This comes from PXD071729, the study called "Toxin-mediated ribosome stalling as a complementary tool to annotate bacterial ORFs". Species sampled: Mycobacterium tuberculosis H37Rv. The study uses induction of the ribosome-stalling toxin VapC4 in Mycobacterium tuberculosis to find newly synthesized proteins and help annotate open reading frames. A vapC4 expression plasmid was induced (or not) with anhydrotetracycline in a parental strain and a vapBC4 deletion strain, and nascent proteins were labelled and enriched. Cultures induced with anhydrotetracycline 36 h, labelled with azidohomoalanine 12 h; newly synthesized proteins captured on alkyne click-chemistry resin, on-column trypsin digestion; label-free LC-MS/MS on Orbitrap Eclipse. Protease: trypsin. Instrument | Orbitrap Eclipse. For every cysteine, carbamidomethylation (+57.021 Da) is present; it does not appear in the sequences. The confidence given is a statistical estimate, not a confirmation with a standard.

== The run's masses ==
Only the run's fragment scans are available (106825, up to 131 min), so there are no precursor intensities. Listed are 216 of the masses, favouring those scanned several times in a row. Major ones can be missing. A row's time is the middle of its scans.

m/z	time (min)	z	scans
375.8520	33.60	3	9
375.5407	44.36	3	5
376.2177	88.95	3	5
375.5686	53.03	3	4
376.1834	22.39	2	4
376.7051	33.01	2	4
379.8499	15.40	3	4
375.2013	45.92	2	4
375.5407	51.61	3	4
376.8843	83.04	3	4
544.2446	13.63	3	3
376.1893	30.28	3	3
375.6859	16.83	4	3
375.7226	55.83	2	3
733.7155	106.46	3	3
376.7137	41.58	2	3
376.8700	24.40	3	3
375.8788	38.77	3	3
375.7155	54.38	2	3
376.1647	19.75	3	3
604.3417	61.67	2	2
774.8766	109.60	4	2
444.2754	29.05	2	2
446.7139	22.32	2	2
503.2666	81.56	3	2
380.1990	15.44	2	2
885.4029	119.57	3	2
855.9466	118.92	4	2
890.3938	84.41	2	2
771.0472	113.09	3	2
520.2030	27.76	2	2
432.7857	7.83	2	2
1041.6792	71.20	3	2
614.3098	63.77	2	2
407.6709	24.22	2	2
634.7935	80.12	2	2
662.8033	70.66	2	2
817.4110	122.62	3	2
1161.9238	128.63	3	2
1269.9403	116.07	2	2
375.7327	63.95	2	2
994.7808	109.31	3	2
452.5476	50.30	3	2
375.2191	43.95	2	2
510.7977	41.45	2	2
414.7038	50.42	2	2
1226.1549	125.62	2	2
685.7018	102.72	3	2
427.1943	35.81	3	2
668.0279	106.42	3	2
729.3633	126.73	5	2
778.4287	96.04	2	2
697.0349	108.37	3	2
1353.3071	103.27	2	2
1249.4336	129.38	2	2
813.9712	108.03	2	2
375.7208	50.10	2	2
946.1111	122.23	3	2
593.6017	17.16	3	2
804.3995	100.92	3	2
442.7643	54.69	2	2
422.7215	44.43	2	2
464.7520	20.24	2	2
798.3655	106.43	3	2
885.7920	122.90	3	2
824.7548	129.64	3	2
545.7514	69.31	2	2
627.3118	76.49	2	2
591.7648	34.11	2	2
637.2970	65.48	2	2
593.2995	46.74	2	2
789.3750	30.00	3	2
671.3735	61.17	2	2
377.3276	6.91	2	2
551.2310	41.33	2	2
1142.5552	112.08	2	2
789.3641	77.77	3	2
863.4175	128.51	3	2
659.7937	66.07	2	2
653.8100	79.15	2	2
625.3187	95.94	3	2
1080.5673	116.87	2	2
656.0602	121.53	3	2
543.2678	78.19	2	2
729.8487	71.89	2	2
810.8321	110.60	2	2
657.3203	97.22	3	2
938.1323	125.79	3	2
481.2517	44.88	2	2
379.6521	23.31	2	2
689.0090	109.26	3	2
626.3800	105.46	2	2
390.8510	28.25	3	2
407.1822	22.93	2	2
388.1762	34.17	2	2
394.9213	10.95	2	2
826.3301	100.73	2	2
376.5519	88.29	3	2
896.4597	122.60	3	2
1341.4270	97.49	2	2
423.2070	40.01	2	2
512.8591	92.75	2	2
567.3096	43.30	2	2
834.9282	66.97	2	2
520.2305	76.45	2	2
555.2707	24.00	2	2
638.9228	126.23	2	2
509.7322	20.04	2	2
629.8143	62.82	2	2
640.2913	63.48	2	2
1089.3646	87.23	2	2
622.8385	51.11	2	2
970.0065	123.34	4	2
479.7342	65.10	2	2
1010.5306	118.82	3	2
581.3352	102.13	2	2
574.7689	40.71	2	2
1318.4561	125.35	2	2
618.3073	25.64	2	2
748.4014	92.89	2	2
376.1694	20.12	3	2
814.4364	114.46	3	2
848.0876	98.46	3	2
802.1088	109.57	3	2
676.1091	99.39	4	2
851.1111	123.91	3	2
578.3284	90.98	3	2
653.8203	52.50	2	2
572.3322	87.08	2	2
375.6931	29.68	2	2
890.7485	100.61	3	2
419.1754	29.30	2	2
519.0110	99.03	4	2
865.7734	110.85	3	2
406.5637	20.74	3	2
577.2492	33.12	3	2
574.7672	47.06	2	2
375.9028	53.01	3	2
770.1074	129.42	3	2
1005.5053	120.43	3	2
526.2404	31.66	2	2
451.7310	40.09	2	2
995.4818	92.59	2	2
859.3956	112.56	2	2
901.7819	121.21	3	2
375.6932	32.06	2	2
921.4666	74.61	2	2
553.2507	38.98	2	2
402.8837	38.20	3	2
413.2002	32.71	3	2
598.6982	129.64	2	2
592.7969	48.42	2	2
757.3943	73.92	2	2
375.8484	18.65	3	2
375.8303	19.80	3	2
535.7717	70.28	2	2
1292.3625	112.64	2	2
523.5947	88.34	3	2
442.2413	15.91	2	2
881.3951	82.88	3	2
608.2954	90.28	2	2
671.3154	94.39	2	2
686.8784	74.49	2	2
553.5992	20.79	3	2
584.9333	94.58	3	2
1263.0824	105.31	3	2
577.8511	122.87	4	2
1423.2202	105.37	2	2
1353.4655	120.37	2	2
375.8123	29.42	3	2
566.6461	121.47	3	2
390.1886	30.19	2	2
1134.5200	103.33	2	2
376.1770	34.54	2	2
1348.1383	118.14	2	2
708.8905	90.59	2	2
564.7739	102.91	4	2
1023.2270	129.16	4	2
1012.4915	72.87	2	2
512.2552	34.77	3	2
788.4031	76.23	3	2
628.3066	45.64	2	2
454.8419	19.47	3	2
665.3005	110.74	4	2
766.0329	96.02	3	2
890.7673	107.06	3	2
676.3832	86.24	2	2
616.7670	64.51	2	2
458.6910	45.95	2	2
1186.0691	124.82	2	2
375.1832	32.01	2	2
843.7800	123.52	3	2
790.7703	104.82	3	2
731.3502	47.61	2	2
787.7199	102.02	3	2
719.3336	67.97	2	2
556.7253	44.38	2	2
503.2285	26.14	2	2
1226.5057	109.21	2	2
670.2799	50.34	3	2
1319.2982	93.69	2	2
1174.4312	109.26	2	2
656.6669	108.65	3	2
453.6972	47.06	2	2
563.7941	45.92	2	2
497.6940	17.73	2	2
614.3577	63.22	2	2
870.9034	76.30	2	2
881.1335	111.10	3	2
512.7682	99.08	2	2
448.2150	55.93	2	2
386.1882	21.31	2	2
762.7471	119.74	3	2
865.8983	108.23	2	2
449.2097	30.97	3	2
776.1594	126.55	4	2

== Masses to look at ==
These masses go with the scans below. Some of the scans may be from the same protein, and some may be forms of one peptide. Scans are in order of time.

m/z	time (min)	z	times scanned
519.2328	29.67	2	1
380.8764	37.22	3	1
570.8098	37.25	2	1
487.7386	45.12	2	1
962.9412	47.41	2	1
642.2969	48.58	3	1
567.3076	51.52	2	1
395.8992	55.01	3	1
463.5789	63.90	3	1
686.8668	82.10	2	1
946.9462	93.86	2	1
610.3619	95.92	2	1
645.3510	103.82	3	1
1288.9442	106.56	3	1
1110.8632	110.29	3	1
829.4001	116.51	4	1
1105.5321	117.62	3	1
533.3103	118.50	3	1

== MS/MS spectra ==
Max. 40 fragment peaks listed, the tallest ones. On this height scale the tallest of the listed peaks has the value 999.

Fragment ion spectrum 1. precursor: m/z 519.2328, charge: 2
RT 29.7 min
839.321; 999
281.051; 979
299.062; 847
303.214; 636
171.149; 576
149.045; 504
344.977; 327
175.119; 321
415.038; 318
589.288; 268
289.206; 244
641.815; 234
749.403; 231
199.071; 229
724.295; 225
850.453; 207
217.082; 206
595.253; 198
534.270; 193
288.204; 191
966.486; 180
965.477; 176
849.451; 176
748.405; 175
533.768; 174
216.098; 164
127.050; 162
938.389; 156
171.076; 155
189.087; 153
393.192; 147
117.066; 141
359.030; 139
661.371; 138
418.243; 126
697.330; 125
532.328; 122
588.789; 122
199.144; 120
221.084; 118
Peak labels: 175.119 [y(1)], 393.192 [y(3)], 595.253 [y(5)], 724.295 [y(6)], 839.321 [y(7)], 938.389 [y(8)], 199.144 [b(2)], 171.149 [a(2)]
Assignment: VVDESDMSR (very strong)
From: Dimethylallyltranstransferase (grcC2, O05572)

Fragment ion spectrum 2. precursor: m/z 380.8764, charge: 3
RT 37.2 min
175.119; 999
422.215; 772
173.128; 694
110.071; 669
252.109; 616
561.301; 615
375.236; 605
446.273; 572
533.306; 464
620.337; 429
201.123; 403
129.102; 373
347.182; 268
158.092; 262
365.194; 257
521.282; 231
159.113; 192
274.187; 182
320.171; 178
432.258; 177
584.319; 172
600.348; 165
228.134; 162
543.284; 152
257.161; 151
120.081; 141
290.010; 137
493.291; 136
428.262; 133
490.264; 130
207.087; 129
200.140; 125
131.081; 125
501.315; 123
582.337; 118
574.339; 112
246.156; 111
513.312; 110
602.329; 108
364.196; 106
Peak labels: 175.119 [y(1)], 274.187 [y(2)], 375.236 [y(3)], 446.273 [y(4)], 533.306 [y(5)], 620.337 [y(6)], 252.109 [b(2)], 365.194 [b(3)], 422.215 [b(4)], 521.282 [b(5)], 158.092 [y(1)-NH3], 257.161 [y(2)-NH3], 428.262 [y(4)-H2O], 602.329 [y(6)-H2O], 347.182 [b(3)-H2O], 493.291 [a(5)], 173.128 [int TV-CO], 200.140 [int NL-CO], 201.123 [int TV], 228.134 [int NL], 110.071 [imm(H)]
Assignment: HNLGVSSATVR (very strong)
From: Heat-inducible transcription repressor HrcA (hrcA, P9WMK3)

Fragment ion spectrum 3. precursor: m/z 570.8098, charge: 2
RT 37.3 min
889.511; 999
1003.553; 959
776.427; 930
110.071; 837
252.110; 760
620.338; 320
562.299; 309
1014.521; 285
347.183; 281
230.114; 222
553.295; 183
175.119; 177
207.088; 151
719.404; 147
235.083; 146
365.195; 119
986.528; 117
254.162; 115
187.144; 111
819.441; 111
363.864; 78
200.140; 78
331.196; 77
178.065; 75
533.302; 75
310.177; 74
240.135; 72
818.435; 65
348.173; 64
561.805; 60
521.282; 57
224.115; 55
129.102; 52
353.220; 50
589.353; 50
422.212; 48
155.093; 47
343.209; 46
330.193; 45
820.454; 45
The same neutral mass as scan 2, in a different charge state and at about the same time. The peaks in common include that scan's b(2), b(3), b(4), b(5), y(1), y(5) and y(6).
Peak labels: 175.119 [y(1)], 533.302 [y(5)], 620.338 [y(6)], 719.404 [y(7)], 776.427 [y(8)], 889.511 [y(9)], 1003.553 [y(10)], 252.110 [b(2)], 365.195 [b(3)], 422.212 [b(4)], 521.282 [b(5)], 348.173 [b(7)^2], 986.528 [y(10)-NH3], 235.083 [b(2)-NH3], 347.183 [b(3)-H2O], 224.115 [a(2)], 561.805 [precursor-H2O^2], 562.299 [precursor-NH3^2], 110.071 [imm(H)]
Assignment: HNLGVSSATVR (very strong)
From: Heat-inducible transcription repressor HrcA (hrcA, P9WMK3)

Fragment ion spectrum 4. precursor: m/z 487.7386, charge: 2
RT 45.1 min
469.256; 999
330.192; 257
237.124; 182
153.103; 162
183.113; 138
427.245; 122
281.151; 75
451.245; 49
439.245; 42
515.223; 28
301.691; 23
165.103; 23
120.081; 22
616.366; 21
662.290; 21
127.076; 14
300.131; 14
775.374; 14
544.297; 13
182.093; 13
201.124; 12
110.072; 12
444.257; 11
Peak labels: 300.131 [y(3)], 515.223 [y(6)], 662.290 [y(7)], 775.374 [y(8)], 182.093 [b(2)-H2O], 110.072 [imm(H)], 120.081 [imm(F)]
Assignment: QALFGASHGS (strong)
From: ESAT-6-like protein EsxD (esxD, O05453)

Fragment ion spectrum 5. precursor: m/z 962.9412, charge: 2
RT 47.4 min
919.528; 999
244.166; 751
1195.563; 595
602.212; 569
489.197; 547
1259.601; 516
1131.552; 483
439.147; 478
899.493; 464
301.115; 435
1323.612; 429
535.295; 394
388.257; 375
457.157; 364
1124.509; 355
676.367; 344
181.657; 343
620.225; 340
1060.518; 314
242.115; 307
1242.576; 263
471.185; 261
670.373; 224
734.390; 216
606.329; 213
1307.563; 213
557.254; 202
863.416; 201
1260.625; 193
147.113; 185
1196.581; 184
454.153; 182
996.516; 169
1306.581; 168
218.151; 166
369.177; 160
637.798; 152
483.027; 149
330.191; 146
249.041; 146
Peak labels: 147.113 [y(1)], 218.151 [y(2)], 388.257 [y(4)], 535.295 [y(5)], 606.329 [y(6)], 734.390 [y(7)], 1124.509 [y(10)], 1195.563 [y(11)], 1323.612 [y(12)], 489.197 [b(5)], 1060.518 [y(10)-CH4SO], 1131.552 [y(11)-CH4SO], 1259.601 [y(12)-CH4SO], 1306.581 [y(12)-NH3], 242.115 [b(3)-H2O], 471.185 [b(5)-H2O], 301.115 [int AND]
Assignment: STANDIQANM[+15.9949]EQAM[+15.9949]GIAK (very strong)
From: ESAT-6-like protein EsxD (esxD, O05453)

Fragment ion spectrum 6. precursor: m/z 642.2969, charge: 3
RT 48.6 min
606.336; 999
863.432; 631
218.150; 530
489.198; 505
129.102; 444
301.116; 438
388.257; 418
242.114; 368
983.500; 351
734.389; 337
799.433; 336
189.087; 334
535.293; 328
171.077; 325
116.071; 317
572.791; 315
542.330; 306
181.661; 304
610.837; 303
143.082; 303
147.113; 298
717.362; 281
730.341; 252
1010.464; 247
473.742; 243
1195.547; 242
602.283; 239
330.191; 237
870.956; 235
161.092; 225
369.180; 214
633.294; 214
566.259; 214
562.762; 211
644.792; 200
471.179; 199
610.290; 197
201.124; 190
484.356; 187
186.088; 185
Same neutral mass as scan 5, in a different charge state. The peaks in common include that scan's b(5), y(1), y(2), y(4), y(5), y(6), y(7) and y(11).
Peak labels: 147.113 [y(1)], 218.150 [y(2)], 388.257 [y(4)], 535.293 [y(5)], 606.336 [y(6)], 734.389 [y(7)], 863.432 [y(8)], 1010.464 [y(9)], 562.762 [y(10)^2], 1195.547 [y(11)], 189.087 [b(2)], 489.198 [b(5)], 602.283 [b(6)], 730.341 [b(7)], 129.102 [y(1)-H2O], 201.124 [y(2)-NH3], 542.330 [y(6)-CH4SO], 717.362 [y(7)-NH3], 799.433 [y(8)-CH4SO], 171.077 [b(2)-H2O], 242.114 [b(3)-H2O], 471.179 [b(5)-H2O], 161.092 [a(2)], 186.088 [int AN], 301.116 [int AND]
Assignment: STANDIQANM[+15.9949]EQAM[+15.9949]GIAK (very strong)
From: ESAT-6-like protein EsxD (esxD, O05453)

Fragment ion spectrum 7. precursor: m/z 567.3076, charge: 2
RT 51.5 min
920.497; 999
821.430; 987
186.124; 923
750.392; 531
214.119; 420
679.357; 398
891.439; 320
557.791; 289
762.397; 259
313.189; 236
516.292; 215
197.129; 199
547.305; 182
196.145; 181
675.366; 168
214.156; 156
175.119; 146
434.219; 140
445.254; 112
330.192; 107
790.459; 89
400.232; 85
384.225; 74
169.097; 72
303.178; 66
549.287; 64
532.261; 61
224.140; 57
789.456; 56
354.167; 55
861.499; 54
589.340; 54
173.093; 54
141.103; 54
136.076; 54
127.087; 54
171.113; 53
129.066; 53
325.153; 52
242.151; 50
Peak labels: 175.119 [y(1)], 445.254 [y(4)], 516.292 [y(5)], 679.357 [y(6)], 750.392 [y(7)], 821.430 [y(8)], 920.497 [y(9)], 214.119 [b(2)], 313.189 [b(3)], 384.225 [b(4)], 186.124 [a(2)], 171.113 [int VA], 136.076 [imm(Y)]
Assignment: NVVAAYAAQAR (very strong)
From: Dimethylallyltranstransferase (grcC2, O05572)
Looks chimeric with: QIESQLMQR (2+, m/z 566.79): 242.151 [b(2)], 303.178 [y(2)], 434.219 [y(3)], 547.305 [y(4)], 675.366 [y(5)], 762.397 [y(6)], 891.439 [y(7)]

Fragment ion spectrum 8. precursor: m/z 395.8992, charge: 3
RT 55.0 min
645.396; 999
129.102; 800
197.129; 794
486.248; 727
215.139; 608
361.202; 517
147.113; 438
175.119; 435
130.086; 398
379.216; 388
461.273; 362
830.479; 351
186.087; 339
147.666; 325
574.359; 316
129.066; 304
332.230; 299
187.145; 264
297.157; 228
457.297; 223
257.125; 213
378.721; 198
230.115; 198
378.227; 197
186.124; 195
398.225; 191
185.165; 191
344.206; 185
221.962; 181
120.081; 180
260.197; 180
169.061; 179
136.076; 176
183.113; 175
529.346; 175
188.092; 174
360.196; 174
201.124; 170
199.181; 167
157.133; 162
Peak labels: 147.113 [y(1)], 332.230 [y(3)], 461.273 [y(4)], 574.359 [y(5)], 645.396 [y(6)], 830.479 [y(8)], 129.102 [y(1)-H2O], 130.086 [y(1)-NH3], 378.227 [y(7)-H2O^2], 378.721 [y(7)-NH3^2], 215.139 [a(2)], 257.125 [int GQA]
Assignment: EILGQALEGKK (very strong)
From: Heat-inducible transcription repressor HrcA (hrcA, P9WMK3)

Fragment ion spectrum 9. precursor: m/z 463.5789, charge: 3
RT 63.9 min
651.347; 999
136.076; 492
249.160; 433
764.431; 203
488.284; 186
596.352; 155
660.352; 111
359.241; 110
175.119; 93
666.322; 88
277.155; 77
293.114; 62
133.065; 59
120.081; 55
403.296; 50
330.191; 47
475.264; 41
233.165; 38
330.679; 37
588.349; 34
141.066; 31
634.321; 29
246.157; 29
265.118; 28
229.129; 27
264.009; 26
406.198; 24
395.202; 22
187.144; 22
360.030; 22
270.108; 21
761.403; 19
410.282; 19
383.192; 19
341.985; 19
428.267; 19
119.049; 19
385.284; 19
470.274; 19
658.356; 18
Peak labels: 175.119 [y(1)], 660.352 [y(5)], 330.679 [y(5)^2], 761.403 [y(6)], 596.352 [y(5)-CH4SO], 270.108 [b(3)-H2O], 383.192 [b(4)-H2O]
Assignment: ADTIQVTPQM[+15.9949]LR (strong)
From: ESAT-6-like protein EsxD (esxD, O05453)
Looks chimeric with: YLYEIAR (2+, m/z 464.25): 246.157 [y(2)], 277.155 [b(2)], 359.241 [y(3)], 488.284 [y(4)], 651.347 [y(5)], 764.431 [y(6)]

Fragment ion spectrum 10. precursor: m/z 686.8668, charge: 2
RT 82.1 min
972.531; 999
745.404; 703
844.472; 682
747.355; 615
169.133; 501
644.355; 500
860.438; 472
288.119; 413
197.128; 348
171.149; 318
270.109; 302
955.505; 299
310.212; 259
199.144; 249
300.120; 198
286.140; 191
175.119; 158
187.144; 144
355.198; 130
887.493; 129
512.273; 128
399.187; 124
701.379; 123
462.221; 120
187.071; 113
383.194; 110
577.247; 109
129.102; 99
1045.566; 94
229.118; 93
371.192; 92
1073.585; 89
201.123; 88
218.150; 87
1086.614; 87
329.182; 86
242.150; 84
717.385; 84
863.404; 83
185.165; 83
Relative to scan 9, the neutral mass is about 16.00 Da lighter. The peaks in common include scan 9's y(1). Shifted by that mass: that scan's y(5) to 644.355, y(6) to 745.404.
Peak labels: 175.119 [y(1)], 644.355 [y(5)], 745.404 [y(6)], 844.472 [y(7)], 972.531 [y(8)], 187.071 [b(2)], 288.119 [b(3)], 955.505 [y(8)-NH3], 270.109 [b(3)-H2O], 383.194 [b(4)-H2O], 201.123 [int VT], 242.150 [int IQ], 329.182 [int QVT]
Assignment: ADTIQVTPQMLR (very strong)
From: ESAT-6-like protein EsxD (esxD, O05453)
Looks chimeric with: SDPVLLGIDDEAK (2+, m/z 686.35): 218.150 [y(2)], 300.120 [b(3)], 399.187 [b(4)], 462.221 [y(4)], 512.273 [b(5)], 577.247 [y(5)], 747.355 [y(7)], 860.438 [y(8)]

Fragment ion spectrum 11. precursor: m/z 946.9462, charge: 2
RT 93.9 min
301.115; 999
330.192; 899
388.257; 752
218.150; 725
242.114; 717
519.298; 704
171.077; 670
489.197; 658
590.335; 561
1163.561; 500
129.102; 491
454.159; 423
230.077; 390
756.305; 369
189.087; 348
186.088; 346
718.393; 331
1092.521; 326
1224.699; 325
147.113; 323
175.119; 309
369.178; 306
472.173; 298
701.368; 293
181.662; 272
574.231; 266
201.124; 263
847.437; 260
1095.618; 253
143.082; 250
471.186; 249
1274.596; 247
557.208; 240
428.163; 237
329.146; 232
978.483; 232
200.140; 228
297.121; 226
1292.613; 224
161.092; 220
Relative to scan 5, this peptide measures about 31.99 Da lighter. The peaks in common include that scan's b(5), y(1), y(2) and y(4). Shifted by that mass: that scan's y(10) to 1092.521, y(11) to 1163.561.
Peak labels: 147.113 [y(1)], 218.150 [y(2)], 388.257 [y(4)], 519.298 [y(5)], 590.335 [y(6)], 718.393 [y(7)], 847.437 [y(8)], 978.483 [y(9)], 1092.521 [y(10)], 1163.561 [y(11)], 189.087 [b(2)], 489.197 [b(5)], 129.102 [y(1)-H2O], 200.140 [y(2)-H2O], 201.124 [y(2)-NH3], 701.368 [y(7)-NH3], 1274.596 [y(12)-NH3], 171.077 [b(2)-H2O], 242.114 [b(3)-H2O], 471.186 [b(5)-H2O], 472.173 [b(5)-NH3], 161.092 [a(2)], 186.088 [int AN], 230.077 [int ND], 301.115 [int AND], 329.146 [int EQA]
Assignment: STANDIQANMEQAMGIAK (very strong)
From: ESAT-6-like protein EsxD (esxD, O05453)

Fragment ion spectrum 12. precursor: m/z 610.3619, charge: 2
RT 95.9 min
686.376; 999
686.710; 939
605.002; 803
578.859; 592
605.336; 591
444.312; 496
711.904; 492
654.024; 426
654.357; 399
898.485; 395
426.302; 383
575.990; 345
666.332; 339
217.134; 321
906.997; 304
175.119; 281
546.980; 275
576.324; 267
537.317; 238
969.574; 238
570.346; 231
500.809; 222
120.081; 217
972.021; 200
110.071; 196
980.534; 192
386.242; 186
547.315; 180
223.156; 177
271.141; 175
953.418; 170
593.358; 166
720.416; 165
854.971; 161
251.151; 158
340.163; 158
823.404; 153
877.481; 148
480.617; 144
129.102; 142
Peak labels: 175.119 [y(1)], 969.574 [y(9)], 251.151 [b(2)], 223.156 [a(2)], 110.071 [imm(H)]
Assignment: HLEVIALTPAR (weak)
From: Heat-inducible transcription repressor HrcA (hrcA, P9WMK3), if the peptide is right

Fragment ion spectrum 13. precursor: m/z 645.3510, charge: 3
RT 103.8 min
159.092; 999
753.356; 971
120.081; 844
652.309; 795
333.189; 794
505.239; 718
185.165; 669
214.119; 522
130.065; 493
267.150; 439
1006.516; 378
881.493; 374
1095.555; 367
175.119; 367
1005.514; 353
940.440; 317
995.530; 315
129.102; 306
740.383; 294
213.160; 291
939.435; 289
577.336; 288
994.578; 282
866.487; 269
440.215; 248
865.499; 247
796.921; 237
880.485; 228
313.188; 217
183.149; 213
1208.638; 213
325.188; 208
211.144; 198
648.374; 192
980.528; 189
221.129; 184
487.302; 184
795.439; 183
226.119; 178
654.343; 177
Peak labels: 175.119 [y(1)], 487.302 [y(4)], 865.499 [y(7)], 980.528 [y(8)], 1095.555 [y(9)], 1208.638 [y(10)], 740.383 [y(13)^2], 796.921 [y(14)^2], 213.160 [b(2)], 185.165 [a(2)]
Assignment: IVELGDVIDDHQLAQLR (very strong)
From: Heat-inducible transcription repressor HrcA (hrcA, P9WMK3)
Looks chimeric with: VNVKPQVDLWTFGDTGR (3+, m/z 644.67): 214.119 [b(2)], 313.188 [b(3)], 333.189 [y(3)], 505.239 [y(5)], 652.309 [y(6)], 753.356 [y(7)], 880.485 [b(8)], 939.435 [y(8)]

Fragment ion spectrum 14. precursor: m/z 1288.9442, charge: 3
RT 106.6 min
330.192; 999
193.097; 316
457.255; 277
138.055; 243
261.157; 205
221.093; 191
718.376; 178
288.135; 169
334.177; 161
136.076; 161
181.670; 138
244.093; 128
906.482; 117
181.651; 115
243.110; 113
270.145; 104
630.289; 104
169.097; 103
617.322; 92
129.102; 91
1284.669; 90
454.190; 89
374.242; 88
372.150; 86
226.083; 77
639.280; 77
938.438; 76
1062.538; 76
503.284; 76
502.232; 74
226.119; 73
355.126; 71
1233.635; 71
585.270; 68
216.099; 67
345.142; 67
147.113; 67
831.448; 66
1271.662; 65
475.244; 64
Peak labels: 147.113 [y(1)], 261.157 [y(2)], 374.242 [y(3)], 503.284 [y(4)], 617.322 [y(5)], 718.376 [y(6)], 1233.635 [y(11)], 221.093 [b(2)], 334.177 [b(3)], 129.102 [y(1)-H2O], 502.232 [b(5)-NH3], 630.289 [b(6)-NH3], 193.097 [a(2)], 216.099 [int GTG], 270.145 [int PAT], 345.142 [int TNE], 372.150 [int NQE], 136.076 [imm(Y)]
Assignment: GYLANQENVM[+15.9949]NPATWSGTGVVASHMTATEITNELNK (weak); GYLANQENVMNPATWSGTGVVASHM[+15.9949]TATEITNELNK (very weak)
From: ESAT-6-like protein EsxD (esxD, O05453)

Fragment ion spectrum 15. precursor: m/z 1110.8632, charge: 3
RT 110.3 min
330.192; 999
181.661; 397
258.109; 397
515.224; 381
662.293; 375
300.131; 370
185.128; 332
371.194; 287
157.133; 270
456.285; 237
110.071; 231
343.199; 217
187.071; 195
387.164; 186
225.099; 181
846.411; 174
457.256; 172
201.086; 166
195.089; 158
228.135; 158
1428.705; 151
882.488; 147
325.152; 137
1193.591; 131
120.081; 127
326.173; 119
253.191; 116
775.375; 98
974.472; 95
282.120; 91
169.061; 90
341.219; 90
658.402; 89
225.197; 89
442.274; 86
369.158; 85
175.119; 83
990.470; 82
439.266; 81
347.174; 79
Compared with scan 4, this peptide measures about 2356.11 Da heavier. Recurring here: that scan's y(3), y(6), y(7) and y(8).
Peak labels: 300.131 [y(3)], 387.164 [y(4)], 515.224 [y(6)], 662.293 [y(7)], 775.375 [y(8)], 846.411 [y(9)], 974.472 [y(10)], 185.128 [b(2)], 371.194 [b(4)], 282.120 [y(3)-H2O], 369.158 [y(4)-H2O], 157.133 [a(2)], 343.199 [a(4)], 169.061 [int EG-H2O], 187.071 [int EG], 195.089 [int GH], 201.086 [int AE], 225.099 [int SH], 228.135 [int VQ], 258.109 [int AEG], 341.219 [int LVQ], 347.174 [int AFQ], 110.071 [imm(H)], 120.081 [imm(F)]
Assignment: LAEGLVQAAALM[+15.9949]EGHEADSQTAFQALFGASHGS (strong)
From: ESAT-6-like protein EsxD (esxD, O05453)

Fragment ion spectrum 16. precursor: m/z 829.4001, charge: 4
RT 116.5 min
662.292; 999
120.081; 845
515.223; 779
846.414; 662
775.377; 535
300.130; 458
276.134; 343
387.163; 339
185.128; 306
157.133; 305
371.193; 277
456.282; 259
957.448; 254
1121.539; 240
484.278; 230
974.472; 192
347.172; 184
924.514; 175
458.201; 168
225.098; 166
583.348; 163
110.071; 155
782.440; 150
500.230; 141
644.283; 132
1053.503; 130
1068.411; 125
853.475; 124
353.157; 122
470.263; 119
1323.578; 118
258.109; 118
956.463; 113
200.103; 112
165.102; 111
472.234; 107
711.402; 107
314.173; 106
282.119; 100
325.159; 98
Against scan 15, the neutral mass is about 16.00 Da lighter. Shared peaks include scan 15's b(4), y(3), y(4), y(6), y(7), y(8), y(9) and y(10).
Peak labels: 300.130 [y(3)], 387.163 [y(4)], 458.201 [y(5)], 515.223 [y(6)], 662.292 [y(7)], 775.377 [y(8)], 846.414 [y(9)], 974.472 [y(10)], 1121.539 [y(11)], 185.128 [b(2)], 314.173 [b(3)], 371.193 [b(4)], 484.278 [b(5)], 583.348 [b(6)], 711.402 [b(7)], 782.440 [b(8)], 853.475 [b(9)], 924.514 [b(10)], 282.119 [y(3)-H2O], 644.283 [y(7)-H2O], 956.463 [y(10)-H2O], 957.448 [y(10)-NH3], 1053.503 [b(21)-NH3^2], 157.133 [a(2)], 456.282 [a(5)], 200.103 [int QA], 225.098 [int SH], 258.109 [int AEG], 276.134 [int FQ], 347.172 [int AFQ], 353.157 [int GASH], 110.071 [imm(H)], 120.081 [imm(F)]
Assignment: LAEGLVQAAALMEGHEADSQTAFQALFGASHGS (very strong)
From: ESAT-6-like protein EsxD (esxD, O05453)

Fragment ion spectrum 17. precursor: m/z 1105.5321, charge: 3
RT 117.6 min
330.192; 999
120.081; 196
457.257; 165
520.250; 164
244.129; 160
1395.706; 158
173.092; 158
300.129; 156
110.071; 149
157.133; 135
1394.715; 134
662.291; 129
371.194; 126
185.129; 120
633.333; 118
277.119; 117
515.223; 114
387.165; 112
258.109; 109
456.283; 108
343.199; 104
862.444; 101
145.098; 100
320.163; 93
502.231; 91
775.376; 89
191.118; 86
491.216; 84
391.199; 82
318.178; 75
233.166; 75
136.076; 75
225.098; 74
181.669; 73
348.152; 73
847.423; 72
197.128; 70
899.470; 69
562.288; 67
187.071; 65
The same neutral mass as scan 16, in a different charge state. The peaks in common include that scan's b(2), b(4), y(3), y(4), y(6), y(7) and y(8).
Peak labels: 300.129 [y(3)], 387.165 [y(4)], 515.223 [y(6)], 662.291 [y(7)], 775.376 [y(8)], 185.129 [b(2)], 371.194 [b(4)], 157.133 [a(2)], 343.199 [a(4)], 258.109 [int AEG], 320.163 [int TAF], 110.071 [imm(H)], 120.081 [imm(F)]
Assignment: LAEGLVQAAALMEGHEADSQTAFQALFGASHGS (weak)
From: ESAT-6-like protein EsxD (esxD, O05453), if the peptide is right

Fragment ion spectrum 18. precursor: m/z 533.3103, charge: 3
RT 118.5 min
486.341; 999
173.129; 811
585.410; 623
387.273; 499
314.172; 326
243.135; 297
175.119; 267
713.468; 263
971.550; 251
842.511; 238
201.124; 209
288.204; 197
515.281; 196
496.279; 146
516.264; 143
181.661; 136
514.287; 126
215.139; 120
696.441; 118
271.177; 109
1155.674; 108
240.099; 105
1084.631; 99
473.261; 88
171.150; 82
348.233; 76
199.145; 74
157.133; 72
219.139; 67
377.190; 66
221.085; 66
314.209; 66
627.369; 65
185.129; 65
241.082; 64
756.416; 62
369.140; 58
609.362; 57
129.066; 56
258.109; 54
Peak labels: 175.119 [y(1)], 288.204 [y(2)], 387.273 [y(3)], 486.341 [y(4)], 585.410 [y(5)], 713.468 [y(6)], 842.511 [y(7)], 971.550 [y(8)], 1084.631 [y(9)], 1155.674 [y(10)], 201.124 [b(2)], 314.209 [b(3)], 514.287 [b(5)], 627.369 [b(6)], 756.416 [b(7)], 271.177 [y(2)-NH3], 696.441 [y(6)-NH3], 496.279 [b(5)-H2O], 609.362 [b(6)-H2O], 173.129 [a(2)], 157.133 [int AL-CO], 171.150 [int VV-CO], 185.129 [int AL], 199.145 [int VV], 215.139 [int LE-CO], 240.099 [int EQ-H2O], 243.135 [int LE], 258.109 [int EQ], 314.172 [int LEA]
Assignment: SILEALEEQVVVLR (very strong)
From: Heat-inducible transcription repressor HrcA (hrcA, P9WMK3)

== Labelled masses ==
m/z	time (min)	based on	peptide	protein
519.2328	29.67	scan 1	VVDESDMSR	grcC2
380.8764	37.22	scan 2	HNLGVSSATVR	hrcA
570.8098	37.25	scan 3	HNLGVSSATVR	hrcA
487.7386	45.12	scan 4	QALFGASHGS	esxD
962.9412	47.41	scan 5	STANDIQANM[+15.9949]EQAM[+15.9949]GIAK	esxD
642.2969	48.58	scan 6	STANDIQANM[+15.9949]EQAM[+15.9949]GIAK	esxD
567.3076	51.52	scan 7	NVVAAYAAQAR	grcC2
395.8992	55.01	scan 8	EILGQALEGKK	hrcA
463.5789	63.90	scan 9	ADTIQVTPQM[+15.9949]LR	esxD
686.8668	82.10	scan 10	ADTIQVTPQMLR	esxD
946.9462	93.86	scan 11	STANDIQANMEQAMGIAK	esxD
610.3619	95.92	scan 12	HLEVIALTPAR (uncertain)	hrcA, if the peptide is right
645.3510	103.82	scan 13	IVELGDVIDDHQLAQLR	hrcA
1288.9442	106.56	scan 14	GYLANQENVM[+15.9949]NPATWSGTGVVASHMTATEITNELNK (site uncertain)	esxD
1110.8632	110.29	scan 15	LAEGLVQAAALM[+15.9949]EGHEADSQTAFQALFGASHGS	esxD
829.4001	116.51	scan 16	LAEGLVQAAALMEGHEADSQTAFQALFGASHGS	esxD
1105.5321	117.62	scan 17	LAEGLVQAAALMEGHEADSQTAFQALFGASHGS (uncertain)	esxD, if the peptide is right
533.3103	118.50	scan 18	SILEALEEQVVVLR	hrcA

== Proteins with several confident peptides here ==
- Scans 1 and 7: 2 peptides of Dimethylallyltranstransferase (grcC2, O05572). These scans cover residues 93-101 and 288-298 of its 325 residues.
- Scans 2, 3, 8, 13 and 18: 4 peptides of Heat-inducible transcription repressor HrcA (hrcA, P9WMK3). These scans cover residues 35-45, 163-190 and 255-268 of its 343 residues. Scan 12 may belong here too.
- Scans 4, 5, 6, 9, 10, 11, 14, 15 and 16: 5 peptides of ESAT-6-like protein EsxD (esxD, O05453). These scans cover residues 2-67 and 75-107 of its 107 residues. Scan 17 may belong here too.